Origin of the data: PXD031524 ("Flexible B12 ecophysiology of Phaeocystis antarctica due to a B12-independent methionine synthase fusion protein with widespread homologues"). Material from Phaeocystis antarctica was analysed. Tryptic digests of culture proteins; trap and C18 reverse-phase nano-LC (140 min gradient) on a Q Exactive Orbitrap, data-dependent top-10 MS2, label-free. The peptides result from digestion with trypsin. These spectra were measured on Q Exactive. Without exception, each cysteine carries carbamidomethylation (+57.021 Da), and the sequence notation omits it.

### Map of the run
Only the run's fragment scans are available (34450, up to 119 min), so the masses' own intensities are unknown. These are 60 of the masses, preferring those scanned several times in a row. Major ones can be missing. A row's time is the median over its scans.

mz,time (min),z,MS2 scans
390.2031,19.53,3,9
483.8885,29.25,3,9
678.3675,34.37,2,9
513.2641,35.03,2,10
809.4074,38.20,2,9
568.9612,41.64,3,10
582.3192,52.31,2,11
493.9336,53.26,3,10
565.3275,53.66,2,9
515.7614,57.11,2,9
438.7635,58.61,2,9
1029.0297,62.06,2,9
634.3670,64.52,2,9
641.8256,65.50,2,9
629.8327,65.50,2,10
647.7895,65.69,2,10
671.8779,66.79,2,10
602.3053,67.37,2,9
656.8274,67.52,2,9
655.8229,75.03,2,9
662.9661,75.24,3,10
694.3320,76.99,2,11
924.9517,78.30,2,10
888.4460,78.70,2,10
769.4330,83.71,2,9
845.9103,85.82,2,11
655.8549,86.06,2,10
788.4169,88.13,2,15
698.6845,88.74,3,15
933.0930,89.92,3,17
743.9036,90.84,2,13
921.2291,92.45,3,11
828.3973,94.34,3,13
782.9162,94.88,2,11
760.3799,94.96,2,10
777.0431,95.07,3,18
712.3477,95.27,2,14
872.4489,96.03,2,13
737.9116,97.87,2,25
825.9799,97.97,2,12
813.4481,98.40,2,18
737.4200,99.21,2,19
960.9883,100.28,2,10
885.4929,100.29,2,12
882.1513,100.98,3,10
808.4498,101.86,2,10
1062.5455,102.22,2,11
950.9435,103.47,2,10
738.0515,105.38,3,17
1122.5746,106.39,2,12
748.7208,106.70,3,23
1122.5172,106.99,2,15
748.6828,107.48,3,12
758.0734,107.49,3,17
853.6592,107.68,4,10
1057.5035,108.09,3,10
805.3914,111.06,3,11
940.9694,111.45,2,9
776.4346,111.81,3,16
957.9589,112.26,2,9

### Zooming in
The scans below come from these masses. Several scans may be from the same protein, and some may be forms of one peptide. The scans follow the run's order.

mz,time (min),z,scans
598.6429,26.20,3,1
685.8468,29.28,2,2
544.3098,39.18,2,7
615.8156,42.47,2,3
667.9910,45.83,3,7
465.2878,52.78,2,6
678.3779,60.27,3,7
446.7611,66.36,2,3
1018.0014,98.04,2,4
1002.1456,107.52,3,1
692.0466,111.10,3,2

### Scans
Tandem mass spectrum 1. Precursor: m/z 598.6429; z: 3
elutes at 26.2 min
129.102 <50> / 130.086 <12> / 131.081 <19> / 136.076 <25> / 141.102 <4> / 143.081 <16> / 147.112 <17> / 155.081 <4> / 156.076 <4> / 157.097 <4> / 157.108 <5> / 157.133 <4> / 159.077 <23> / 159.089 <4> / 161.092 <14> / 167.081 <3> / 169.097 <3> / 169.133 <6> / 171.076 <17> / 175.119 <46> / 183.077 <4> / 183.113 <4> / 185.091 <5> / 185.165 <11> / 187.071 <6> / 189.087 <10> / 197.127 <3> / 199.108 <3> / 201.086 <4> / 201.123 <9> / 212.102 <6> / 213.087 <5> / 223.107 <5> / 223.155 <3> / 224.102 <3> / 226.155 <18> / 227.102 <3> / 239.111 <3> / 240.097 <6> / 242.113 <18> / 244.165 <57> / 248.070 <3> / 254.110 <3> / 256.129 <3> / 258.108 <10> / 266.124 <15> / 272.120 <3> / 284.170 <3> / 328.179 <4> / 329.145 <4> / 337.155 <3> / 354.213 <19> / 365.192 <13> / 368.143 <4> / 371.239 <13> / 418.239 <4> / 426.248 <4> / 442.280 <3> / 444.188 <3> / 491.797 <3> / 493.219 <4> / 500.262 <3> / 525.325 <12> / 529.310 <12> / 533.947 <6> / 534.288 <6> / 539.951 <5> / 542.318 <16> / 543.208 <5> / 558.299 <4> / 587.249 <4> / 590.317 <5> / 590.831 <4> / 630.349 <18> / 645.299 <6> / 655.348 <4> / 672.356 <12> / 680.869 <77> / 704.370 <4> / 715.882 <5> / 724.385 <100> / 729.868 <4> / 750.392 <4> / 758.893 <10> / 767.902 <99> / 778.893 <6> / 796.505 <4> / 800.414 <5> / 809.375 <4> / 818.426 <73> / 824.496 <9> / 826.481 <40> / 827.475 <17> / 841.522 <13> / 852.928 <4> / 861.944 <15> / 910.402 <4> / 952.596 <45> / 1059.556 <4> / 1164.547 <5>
Proposed peptide: ASTSSYNTRPVTSAPVR, firm, 99%
Source protein: Tudor-knot domain-containing protein (PANT1444_LOCUS22050, A0A7S0I6H7)
Fragment assignments: a2 at 131.081 | immonium Y at 136.076 | int AP-CO at 141.102 | y1-H2O at 157.108 | b2 at 159.077 | int ST-CO at 161.092 | int AP at 169.097 | int PV-CO at 169.133 | int ST-H2O at 171.076 | y1 at 175.119 | int VT-H2O at 183.113 | int ST at 189.087 | int PV at 197.127 | int VT at 201.123 | b3-H2O at 242.113 | int SAP at 256.129 | b4-H2O at 329.145 | y3-NH3 at 354.213 | y3 at 371.239 | y4 at 442.280 | y9^2+ at 491.797 | y5 at 529.310 | y10^2+ at 542.318 | y11-NH3^2+ at 590.831 | y6 at 630.349 | y12-NH3^2+ at 672.356 | y12^2+ at 680.869 | y13-NH3^2+ at 715.882 | y13^2+ at 724.385 | y14-H2O^2+ at 758.893 | y14^2+ at 767.902 | y15^2+ at 818.426 | y8 at 826.481 | y16-H2O^2+ at 852.928 | y16^2+ at 861.944

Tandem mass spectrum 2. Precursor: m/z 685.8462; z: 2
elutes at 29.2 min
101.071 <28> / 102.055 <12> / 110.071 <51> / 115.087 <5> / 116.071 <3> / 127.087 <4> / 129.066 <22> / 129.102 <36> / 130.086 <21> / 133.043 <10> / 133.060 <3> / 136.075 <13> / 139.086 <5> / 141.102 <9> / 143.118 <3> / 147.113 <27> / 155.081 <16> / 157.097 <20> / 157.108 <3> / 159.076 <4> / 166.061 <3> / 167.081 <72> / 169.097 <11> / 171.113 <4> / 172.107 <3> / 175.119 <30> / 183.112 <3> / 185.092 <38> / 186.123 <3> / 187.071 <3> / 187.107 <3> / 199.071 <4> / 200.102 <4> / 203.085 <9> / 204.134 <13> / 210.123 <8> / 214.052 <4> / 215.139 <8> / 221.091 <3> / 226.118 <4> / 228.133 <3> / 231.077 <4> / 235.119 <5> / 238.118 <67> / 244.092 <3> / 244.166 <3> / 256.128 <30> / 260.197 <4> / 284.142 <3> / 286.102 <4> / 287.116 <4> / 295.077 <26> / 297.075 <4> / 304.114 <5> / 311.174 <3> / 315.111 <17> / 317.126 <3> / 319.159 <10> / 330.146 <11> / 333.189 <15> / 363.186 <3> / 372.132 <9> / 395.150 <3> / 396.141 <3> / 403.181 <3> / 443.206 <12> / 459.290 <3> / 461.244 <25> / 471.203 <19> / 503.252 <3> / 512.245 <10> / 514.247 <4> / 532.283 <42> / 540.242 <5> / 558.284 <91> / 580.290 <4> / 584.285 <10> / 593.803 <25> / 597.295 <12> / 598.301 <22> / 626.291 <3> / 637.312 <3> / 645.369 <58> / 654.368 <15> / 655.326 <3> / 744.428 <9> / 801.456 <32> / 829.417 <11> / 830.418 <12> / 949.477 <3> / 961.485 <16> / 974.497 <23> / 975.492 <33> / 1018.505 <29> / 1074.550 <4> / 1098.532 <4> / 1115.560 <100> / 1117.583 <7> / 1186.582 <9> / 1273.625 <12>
Proposed peptide: PSAPGCGVIAGGATR, firm, 99%
Source protein: Small ribosomal subunit protein uS5c (rps5, G9FI76)
Fragment assignments: int AG-CO at 101.071 | int PG-CO at 127.087 | int AG at 129.066 | immonium C(cam) at 133.043 | int AP-CO at 141.102 | int PG at 155.081 | a2 at 157.097 | y1-H2O at 157.108 | int SA at 159.076 | b2-H2O at 167.081 | int AP at 169.097 | y1 at 175.119 | b2 at 185.092 | int APG at 226.118 | a3 at 228.133 | b3-H2O at 238.118 | b3 at 256.128 | int PGC at 315.111 | int CGV at 317.126 | int PGCG at 372.132 | y5 at 461.244 | int PGCGV at 471.203 | y6 at 532.283 | y12^2+ at 558.284 | int PGCGVI at 584.285 | y13^2+ at 593.803 | y14^2+ at 637.312 | y7 at 645.369 | y8 at 744.428 | y9 at 801.456 | y10 at 961.485 | y11 at 1018.505 | y12-NH3 at 1098.532 | y12 at 1115.560 | y14 at 1273.625

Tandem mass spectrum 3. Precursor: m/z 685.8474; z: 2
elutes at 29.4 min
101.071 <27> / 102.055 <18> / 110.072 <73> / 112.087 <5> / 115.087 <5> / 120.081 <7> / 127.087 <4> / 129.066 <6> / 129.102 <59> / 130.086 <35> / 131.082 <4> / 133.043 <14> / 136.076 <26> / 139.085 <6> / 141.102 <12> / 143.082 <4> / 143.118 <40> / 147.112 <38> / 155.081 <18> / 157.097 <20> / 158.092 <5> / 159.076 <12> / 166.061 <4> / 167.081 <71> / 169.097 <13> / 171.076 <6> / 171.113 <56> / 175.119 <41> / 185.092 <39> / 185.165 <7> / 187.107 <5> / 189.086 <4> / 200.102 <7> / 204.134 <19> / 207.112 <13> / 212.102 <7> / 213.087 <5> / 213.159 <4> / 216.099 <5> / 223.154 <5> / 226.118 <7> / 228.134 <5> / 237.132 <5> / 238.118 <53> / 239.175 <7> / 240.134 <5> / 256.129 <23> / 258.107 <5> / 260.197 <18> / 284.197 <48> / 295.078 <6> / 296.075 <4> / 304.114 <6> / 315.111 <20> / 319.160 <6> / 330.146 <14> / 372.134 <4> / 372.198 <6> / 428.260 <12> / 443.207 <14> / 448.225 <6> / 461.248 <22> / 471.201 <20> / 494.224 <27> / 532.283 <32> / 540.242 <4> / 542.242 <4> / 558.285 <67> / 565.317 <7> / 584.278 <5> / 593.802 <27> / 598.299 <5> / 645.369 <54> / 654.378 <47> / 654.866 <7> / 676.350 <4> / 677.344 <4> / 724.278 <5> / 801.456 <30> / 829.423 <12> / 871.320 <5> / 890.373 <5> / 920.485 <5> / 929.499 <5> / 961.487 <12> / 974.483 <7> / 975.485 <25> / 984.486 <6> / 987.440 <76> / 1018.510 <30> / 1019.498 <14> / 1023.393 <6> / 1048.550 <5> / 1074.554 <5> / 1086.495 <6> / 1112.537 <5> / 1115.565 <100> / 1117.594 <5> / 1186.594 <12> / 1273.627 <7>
Same precursor as scan 2 and at about the same time. Shared peaks include that scan's y7, y9, y10, y11, y12, y12^2+, y13^2+ and y14.
Proposed peptide: PSAPGCGVIAGGATR, firm, 99%
Source protein: Small ribosomal subunit protein uS5c (rps5, G9FI76)
Fragment assignments: immonium R-NH3 at 112.087 | immonium C(cam) at 133.043 | a2 at 157.097 | y1-NH3 at 158.092 | b2-H2O at 167.081 | y1 at 175.119 | b2 at 185.092 | int APG at 226.118 | a3 at 228.134 | b3-H2O at 238.118 | b3 at 256.129 | int VIA at 284.197 | int PGC at 315.111 | int PGCG at 372.134 | y5 at 461.248 | int PGCGV at 471.201 | y6 at 532.283 | y12^2+ at 558.285 | y13^2+ at 593.802 | y7 at 645.369 | y9 at 801.456 | y10 at 961.487 | y11 at 1018.510 | y12 at 1115.565 | y13 at 1186.594 | y14 at 1273.627

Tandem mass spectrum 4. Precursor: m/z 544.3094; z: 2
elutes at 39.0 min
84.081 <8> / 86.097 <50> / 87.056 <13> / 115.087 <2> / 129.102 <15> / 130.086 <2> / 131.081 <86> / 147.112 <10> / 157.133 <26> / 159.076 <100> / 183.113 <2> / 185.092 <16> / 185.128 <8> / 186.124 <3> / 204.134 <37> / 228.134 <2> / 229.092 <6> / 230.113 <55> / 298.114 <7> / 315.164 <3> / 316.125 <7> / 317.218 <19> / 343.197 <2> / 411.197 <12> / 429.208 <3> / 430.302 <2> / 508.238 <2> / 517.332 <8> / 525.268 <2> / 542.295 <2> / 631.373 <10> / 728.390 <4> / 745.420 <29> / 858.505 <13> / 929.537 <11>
Proposed peptide: SAAE[Methyl]KGAAAVAK, speculative, 20%; SAAEK[Methyl]GAAAVAK, speculative, 20%; anything else, tentative, 60%
The site of the modification is ambiguous.
Source protein: Tudor-knot domain-containing protein (PANT1444_LOCUS22050, A0A7S0I6H7), if the peptide is right
Fragment assignments for the first candidate: immonium K-NH3 at 84.081 | y1-H2O at 129.102 | y1-NH3 at 130.086 | a2 at 131.081 | y1 at 147.112 | b2 at 159.076 | int KG at 186.124 | b3 at 230.113 | b7^2+ at 315.164 | y3 at 317.218 | int AE[Methyl]K at 343.197 | y9 at 858.505 | y10 at 929.537

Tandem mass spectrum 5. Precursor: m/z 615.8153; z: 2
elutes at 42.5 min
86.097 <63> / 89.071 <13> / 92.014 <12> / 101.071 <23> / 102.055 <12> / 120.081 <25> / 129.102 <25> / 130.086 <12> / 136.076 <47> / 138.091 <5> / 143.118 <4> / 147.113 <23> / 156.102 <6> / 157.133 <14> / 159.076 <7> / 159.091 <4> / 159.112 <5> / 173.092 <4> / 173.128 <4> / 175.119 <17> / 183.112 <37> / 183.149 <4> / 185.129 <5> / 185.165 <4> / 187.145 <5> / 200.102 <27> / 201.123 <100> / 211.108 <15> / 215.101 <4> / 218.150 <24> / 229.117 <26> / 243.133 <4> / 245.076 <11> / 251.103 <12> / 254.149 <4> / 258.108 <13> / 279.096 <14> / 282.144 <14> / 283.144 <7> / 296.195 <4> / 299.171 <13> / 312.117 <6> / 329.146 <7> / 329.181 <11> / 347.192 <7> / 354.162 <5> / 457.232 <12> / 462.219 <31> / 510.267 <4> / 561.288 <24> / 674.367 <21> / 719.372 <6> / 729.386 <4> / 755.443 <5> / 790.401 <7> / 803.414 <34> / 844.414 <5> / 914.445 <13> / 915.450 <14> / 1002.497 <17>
Proposed peptide: EVAQELVDEAK, firm, 99%
Source protein: Geranylgeranyl diphosphate synthase (PANT1444_LOCUS5890, A0A7S0HFI3)
Fragment assignments: immonium L/I at 86.097 | immonium Q at 101.071 | a1 at 102.055 | y1-H2O at 129.102 | y1-NH3 at 130.086 | y1 at 147.113 | int AQ at 200.102 | a2 at 201.123 | b2-H2O at 211.108 | int VD at 215.101 | y2 at 218.150 | b2 at 229.117 | int EL at 243.133 | int DE at 245.076 | int QE at 258.108 | b3-H2O at 282.144 | int VAQ at 299.171 | int AQE at 329.146 | y3-H2O at 329.181 | y3 at 347.192 | y8-H2O^2+ at 457.232 | y4 at 462.219 | y5 at 561.288 | y6 at 674.367 | y7 at 803.414 | y8-NH3 at 914.445 | y8-NH3 M+1 at 915.450

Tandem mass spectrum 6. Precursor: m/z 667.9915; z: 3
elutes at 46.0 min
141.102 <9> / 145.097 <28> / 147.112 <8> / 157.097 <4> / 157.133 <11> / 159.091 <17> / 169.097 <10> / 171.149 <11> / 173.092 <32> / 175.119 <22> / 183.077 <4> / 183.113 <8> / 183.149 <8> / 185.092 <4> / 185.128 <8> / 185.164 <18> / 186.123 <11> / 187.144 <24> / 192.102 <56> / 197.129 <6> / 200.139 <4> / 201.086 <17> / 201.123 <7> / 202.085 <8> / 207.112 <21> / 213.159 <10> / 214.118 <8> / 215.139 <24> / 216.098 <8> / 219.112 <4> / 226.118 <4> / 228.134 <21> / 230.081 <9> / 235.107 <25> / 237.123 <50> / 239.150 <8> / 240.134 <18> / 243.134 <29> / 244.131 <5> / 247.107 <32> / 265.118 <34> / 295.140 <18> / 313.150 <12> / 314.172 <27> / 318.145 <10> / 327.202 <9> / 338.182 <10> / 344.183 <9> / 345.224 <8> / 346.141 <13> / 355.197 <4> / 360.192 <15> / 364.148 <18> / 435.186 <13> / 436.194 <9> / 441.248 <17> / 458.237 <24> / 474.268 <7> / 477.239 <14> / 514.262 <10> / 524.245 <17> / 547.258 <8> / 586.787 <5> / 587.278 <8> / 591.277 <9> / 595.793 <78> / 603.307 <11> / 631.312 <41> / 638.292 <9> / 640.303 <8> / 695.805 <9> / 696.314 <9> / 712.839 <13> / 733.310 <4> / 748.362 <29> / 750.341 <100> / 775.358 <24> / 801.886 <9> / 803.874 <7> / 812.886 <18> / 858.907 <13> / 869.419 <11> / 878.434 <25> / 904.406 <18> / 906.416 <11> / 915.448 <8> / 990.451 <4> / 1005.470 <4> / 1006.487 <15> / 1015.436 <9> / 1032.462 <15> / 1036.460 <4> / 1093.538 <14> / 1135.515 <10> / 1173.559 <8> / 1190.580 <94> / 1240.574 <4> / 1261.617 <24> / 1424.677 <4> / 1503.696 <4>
Proposed peptide: TALNVIDDKQEGDEELGR, good, 90%
Source protein: Aquaporin (PANT1444_LOCUS10337, A0A7S0EQ69)
Fragment assignments: a2 at 145.097 | b2 at 173.092 | y1 at 175.119 | y3 at 345.224 | y4 at 474.268 | y5 at 603.307 | y11^2+ at 638.292 | y12^2+ at 695.805 | y7 at 775.358 | y14^2+ at 801.886 | y15^2+ at 858.907 | y8 at 904.406 | y16^2+ at 915.448 | y9-NH3 at 1015.436 | y9 at 1032.462 | y13 at 1503.696

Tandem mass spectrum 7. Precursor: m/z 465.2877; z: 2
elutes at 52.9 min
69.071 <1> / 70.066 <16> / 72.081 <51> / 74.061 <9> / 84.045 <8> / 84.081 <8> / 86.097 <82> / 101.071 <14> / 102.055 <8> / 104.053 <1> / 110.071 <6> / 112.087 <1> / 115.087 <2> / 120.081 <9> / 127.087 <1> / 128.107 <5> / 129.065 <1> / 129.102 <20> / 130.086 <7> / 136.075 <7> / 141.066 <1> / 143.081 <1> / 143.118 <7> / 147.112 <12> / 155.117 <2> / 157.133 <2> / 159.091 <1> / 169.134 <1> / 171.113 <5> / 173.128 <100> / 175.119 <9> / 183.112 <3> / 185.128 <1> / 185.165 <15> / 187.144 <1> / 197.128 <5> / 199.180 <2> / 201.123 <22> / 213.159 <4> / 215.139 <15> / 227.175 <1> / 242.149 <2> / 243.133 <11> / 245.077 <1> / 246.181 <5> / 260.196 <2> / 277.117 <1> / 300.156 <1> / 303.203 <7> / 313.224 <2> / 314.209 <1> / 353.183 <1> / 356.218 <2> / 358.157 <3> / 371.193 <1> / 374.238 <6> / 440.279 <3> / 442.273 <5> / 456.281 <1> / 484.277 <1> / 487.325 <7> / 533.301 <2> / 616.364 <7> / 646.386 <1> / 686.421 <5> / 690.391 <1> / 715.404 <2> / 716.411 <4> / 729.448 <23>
Proposed peptide: TVLELAGVK, firm, 99%
Source protein: Small ribosomal subunit protein uS5c (rps5, G9FI76)
Fragment assignments: immonium V at 72.081 | a1 at 74.061 | immonium E-H2O at 84.045 | immonium K-NH3 at 84.081 | immonium L/I at 86.097 | int AG-CO at 101.071 | immonium E at 102.055 | int AG at 129.065 | y1-H2O at 129.102 | y1-NH3 at 130.086 | y1 at 147.112 | int LA-CO at 157.133 | a2 at 173.128 | b2-H2O at 183.112 | int LA at 185.128 | int VL-CO at 185.165 | b2 at 201.123 | int VL at 213.159 | int LE-CO at 215.139 | int LAG at 242.149 | int LE at 243.133 | y2 at 246.181 | y3 at 303.203 | b3 at 314.209 | y7-H2O^2+ at 356.218 | int ELAG at 371.193 | y4 at 374.238 | p-H2O^2+ at 456.281 | y5 at 487.325 | y6 at 616.364 | y7 at 729.448

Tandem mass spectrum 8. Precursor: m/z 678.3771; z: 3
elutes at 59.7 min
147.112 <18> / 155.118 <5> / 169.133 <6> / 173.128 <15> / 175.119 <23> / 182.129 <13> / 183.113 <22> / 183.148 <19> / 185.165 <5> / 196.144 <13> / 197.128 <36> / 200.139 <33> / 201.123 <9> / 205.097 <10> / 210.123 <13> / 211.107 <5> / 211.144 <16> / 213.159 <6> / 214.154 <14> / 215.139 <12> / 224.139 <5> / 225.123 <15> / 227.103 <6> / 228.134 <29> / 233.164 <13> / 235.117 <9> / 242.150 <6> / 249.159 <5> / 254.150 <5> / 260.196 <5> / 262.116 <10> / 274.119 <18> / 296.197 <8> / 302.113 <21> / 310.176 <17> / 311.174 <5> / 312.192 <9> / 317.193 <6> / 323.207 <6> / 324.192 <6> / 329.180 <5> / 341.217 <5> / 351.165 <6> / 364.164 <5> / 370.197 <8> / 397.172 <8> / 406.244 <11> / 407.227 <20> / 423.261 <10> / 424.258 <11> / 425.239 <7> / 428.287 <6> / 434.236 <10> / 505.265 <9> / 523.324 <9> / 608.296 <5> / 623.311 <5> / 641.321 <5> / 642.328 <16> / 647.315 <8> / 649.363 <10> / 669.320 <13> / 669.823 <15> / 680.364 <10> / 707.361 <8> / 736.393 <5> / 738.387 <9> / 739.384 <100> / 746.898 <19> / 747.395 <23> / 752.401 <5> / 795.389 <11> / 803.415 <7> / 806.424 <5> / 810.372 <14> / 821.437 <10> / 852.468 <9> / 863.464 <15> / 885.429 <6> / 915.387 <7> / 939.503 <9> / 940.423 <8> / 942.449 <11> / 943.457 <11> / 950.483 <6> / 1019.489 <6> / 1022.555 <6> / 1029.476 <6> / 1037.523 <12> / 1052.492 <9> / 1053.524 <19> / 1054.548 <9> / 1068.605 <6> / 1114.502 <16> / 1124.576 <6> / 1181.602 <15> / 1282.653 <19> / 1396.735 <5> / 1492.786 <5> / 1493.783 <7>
Proposed peptide: QVITVPLTGANSIPHATTGR, firm, 99%
Source protein: Small ribosomal subunit protein uS5c (rps5, G9FI76)
Fragment assignments: y1 at 175.119 | a2 at 200.139 | b2-H2O at 210.123 | b2-NH3 at 211.107 | b2 at 228.134 | int PLT at 312.192 | b3-H2O at 323.207 | b3-NH3 at 324.192 | b3 at 341.217 | y7^2+ at 370.197 | b4-H2O at 424.258 | b4-NH3 at 425.239 | y4 at 434.236 | b5-H2O at 523.324 | y6 at 642.328 | y15-NH3^2+ at 738.387 | y7 at 739.384 | y15^2+ at 746.898 | y15^2+ M+1 at 747.395 | y8 at 852.468 | y9 at 939.503 | y11 at 1124.576 | y12 at 1181.602 | y13 at 1282.653 | y15 at 1492.786 | y15 M+1 at 1493.783

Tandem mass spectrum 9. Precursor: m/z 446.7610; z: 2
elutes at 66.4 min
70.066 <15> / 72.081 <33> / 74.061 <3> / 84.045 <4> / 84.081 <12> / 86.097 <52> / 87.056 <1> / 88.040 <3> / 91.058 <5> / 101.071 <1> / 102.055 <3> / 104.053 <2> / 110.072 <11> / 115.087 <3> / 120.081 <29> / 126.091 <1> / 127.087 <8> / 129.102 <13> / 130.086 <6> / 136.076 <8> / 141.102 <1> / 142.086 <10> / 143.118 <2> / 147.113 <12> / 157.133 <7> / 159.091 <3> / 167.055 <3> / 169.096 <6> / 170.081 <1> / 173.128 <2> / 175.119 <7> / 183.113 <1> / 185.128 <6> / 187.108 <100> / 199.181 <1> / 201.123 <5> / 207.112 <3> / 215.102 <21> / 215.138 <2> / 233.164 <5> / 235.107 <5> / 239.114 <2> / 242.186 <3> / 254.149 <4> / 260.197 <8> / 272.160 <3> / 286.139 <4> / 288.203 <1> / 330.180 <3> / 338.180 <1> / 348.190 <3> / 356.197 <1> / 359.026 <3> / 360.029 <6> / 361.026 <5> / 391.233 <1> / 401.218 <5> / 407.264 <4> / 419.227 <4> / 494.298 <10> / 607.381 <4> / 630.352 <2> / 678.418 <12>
Proposed peptide: DVAISFLK, firm, 99%
Source protein: GS catalytic domain-containing protein (PANT1444_LOCUS1735, A0A7S0DYV9)
Fragment assignments: immonium V at 72.081 | immonium K-NH3 at 84.081 | immonium L/I at 86.097 | a1 at 88.040 | immonium F at 120.081 | y1-H2O at 129.102 | y1-NH3 at 130.086 | y1 at 147.113 | int AI-CO at 157.133 | int IS-CO at 173.128 | int IS-H2O at 183.113 | int AI at 185.128 | a2 at 187.108 | int IS at 201.123 | int SF-CO at 207.112 | b2 at 215.102 | int SF at 235.107 | y2-H2O at 242.186 | int AIS-H2O at 254.149 | y2 at 260.197 | int AIS at 272.160 | b3 at 286.139 | int ISF-H2O at 330.180 | int ISF at 348.190 | y3 at 407.264 | int AISF at 419.227 | y4 at 494.298 | y5 at 607.381 | y6 at 678.418

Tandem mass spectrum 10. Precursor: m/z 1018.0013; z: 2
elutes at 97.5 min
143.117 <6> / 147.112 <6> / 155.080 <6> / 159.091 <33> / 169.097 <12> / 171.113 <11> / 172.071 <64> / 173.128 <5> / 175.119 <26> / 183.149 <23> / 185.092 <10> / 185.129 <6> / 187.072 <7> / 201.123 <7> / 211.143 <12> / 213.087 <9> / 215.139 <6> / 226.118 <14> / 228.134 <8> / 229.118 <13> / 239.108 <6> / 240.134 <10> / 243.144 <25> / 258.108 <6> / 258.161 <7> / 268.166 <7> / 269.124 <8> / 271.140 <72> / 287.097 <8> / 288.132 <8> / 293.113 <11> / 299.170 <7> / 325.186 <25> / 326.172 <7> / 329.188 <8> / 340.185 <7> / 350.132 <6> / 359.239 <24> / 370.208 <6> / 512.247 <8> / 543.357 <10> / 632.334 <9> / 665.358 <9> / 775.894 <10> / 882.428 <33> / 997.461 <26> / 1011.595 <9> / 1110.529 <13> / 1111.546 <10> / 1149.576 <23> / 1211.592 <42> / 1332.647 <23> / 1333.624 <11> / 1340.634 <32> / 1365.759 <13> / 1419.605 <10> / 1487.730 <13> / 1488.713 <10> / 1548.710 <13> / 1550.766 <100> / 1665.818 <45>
Proposed peptide: GNVVDPLETLDSYGTDALR, firm, 99%
Source protein: valine--tRNA ligase (PANT1444_LOCUS8774, A0A7S0HG63)
Fragment assignments: b2 at 172.071 | y1 at 175.119 | int PL-CO at 183.149 | int DP-CO at 185.092 | int AL at 185.129 | int DA at 187.072 | int LD-CO at 201.123 | int PL at 211.143 | int DP at 213.087 | int TL at 215.139 | int LD at 229.118 | a3 at 243.144 | b3 at 271.140 | int DPL at 326.172 | int PLE at 340.185 | y3 at 359.239 | b4 at 370.208 | y6 at 632.334 | y14^2+ at 775.894 | y8 at 882.428 | y9 at 997.461 | y10 at 1110.529 | y11 at 1211.592 | y12 at 1340.634 | y14 at 1550.766 | y15 at 1665.818

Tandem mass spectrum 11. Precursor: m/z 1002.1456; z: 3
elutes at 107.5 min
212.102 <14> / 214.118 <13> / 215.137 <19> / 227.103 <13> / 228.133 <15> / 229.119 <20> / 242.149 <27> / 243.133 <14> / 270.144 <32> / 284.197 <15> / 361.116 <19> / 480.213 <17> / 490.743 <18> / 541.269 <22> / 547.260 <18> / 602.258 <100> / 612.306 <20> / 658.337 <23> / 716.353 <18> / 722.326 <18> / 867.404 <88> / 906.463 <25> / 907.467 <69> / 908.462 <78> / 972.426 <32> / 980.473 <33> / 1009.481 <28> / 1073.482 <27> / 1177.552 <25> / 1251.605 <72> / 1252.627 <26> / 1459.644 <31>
Proposed peptide: LGACEAPPAITSTYLGESLTSYLEDAM[Oxidation]K, good, 90%
Source protein: GS catalytic domain-containing protein (PANT1444_LOCUS1735, A0A7S0DYV9)
Fragment assignments: int IT at 215.137 | b3 at 242.149 | int LE at 243.133 | int ACE at 361.116 | y4 at 480.213 | b6 at 602.258 | y6-CH4SO at 658.337 | y6 at 722.326 | b9 at 867.404 | y8 at 972.426 | b10 at 980.473 | y9-CH4SO at 1009.481 | y9 at 1073.482 | b13-H2O at 1251.605 | y13 at 1459.644

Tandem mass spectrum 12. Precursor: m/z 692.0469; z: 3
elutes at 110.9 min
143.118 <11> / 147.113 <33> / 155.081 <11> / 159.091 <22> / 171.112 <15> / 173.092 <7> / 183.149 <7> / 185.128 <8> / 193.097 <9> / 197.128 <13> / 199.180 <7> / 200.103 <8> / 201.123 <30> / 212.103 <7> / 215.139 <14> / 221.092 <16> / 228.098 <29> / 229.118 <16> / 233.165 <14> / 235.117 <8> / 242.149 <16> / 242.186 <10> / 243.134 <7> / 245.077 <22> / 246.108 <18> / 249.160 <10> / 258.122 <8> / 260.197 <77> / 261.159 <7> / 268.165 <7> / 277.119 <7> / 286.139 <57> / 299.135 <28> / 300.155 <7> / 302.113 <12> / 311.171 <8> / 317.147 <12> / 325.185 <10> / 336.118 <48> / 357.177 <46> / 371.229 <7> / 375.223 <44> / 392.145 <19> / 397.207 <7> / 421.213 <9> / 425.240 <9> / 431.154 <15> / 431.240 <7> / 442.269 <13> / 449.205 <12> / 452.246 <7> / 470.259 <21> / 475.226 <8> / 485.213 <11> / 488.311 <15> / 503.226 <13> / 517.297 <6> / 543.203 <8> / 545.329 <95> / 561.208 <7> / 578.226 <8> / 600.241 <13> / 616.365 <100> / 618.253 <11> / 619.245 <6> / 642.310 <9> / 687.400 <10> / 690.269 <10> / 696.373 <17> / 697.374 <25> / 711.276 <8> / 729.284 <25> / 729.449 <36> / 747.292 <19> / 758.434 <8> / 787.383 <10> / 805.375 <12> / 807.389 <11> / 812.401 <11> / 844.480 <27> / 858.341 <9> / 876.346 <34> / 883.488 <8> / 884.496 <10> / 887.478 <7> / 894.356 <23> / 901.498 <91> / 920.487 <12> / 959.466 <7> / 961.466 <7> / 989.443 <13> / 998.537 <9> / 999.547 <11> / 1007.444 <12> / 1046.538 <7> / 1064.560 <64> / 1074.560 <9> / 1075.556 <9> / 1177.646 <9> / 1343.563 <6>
Proposed peptide: AAEDLGHLLPGLEAAVAAVEK, firm, 99%
Source protein: GS catalytic domain-containing protein (PANT1444_LOCUS1735, A0A7S0DYV9)
Fragment assignments: y1 at 147.113 | y3 at 375.223 | y5 at 517.297 | y6 at 616.365 | y7 at 687.400 | y8 at 758.434 | b8 at 807.389 | y17^2+ at 844.480 | y9 at 887.478 | b9 at 920.487 | b11 at 1074.560 | b11 M+1 at 1075.556
Probably mixed in: SGTAWDEFIYGDLAGLDLK/3 at m/z 691.01, with b3 at 246.108 | y2 at 260.197 | b4 at 317.147 | b5 at 503.226 | y5 at 545.329 | b6 at 618.253 | y7 at 729.449 | b7 at 747.292 | b8 at 894.356 | y9 at 901.498 | b9 at 1007.444 | y10 at 1064.560 | y11 at 1177.646

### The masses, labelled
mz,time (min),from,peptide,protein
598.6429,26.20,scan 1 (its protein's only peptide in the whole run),ASTSSYNTRPVTSAPVR,Tudor-knot domain-containing protein (A0A7S0I6H7) (rests on one peptide)
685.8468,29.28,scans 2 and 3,PSAPGCGVIAGGATR,rps5
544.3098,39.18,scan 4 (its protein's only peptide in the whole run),SAAE[Methyl]KGAAAVAK (only a guess),"Tudor-knot domain-containing protein (A0A7S0I6H7), if the peptide is right (rests on one peptide)"
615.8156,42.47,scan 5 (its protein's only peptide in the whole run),EVAQELVDEAK,Geranylgeranyl diphosphate synthase (A0A7S0HFI3) (rests on one peptide)
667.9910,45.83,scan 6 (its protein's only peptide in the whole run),TALNVIDDKQEGDEELGR,Aquaporin (A0A7S0EQ69) (rests on one peptide)
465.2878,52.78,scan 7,TVLELAGVK,rps5
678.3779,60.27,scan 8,QVITVPLTGANSIPHATTGR,rps5
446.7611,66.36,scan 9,DVAISFLK,GS catalytic domain-containing protein (A0A7S0DYV9)
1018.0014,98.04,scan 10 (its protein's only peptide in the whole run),GNVVDPLETLDSYGTDALR,valine--tRNA ligase (A0A7S0HG63) (rests on one peptide)
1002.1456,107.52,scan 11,LGACEAPPAITSTYLGESLTSYLEDAM[Oxidation]K,GS catalytic domain-containing protein (A0A7S0DYV9)
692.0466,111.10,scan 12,AAEDLGHLLPGLEAAVAAVEK,GS catalytic domain-containing protein (A0A7S0DYV9)

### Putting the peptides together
- Scans 2, 3, 7 and 8: 3 peptides of Small ribosomal subunit protein uS5c (rps5, G9FI76). These scans cover residues 76-95 and 105-128 of its 162 residues.
- Scans 9, 11 and 12: 3 peptides of GS catalytic domain-containing protein (PANT1444_LOCUS1735, A0A7S0DYV9). These scans cover residues 413-440, 525-532 and 626-646 of its 714 residues.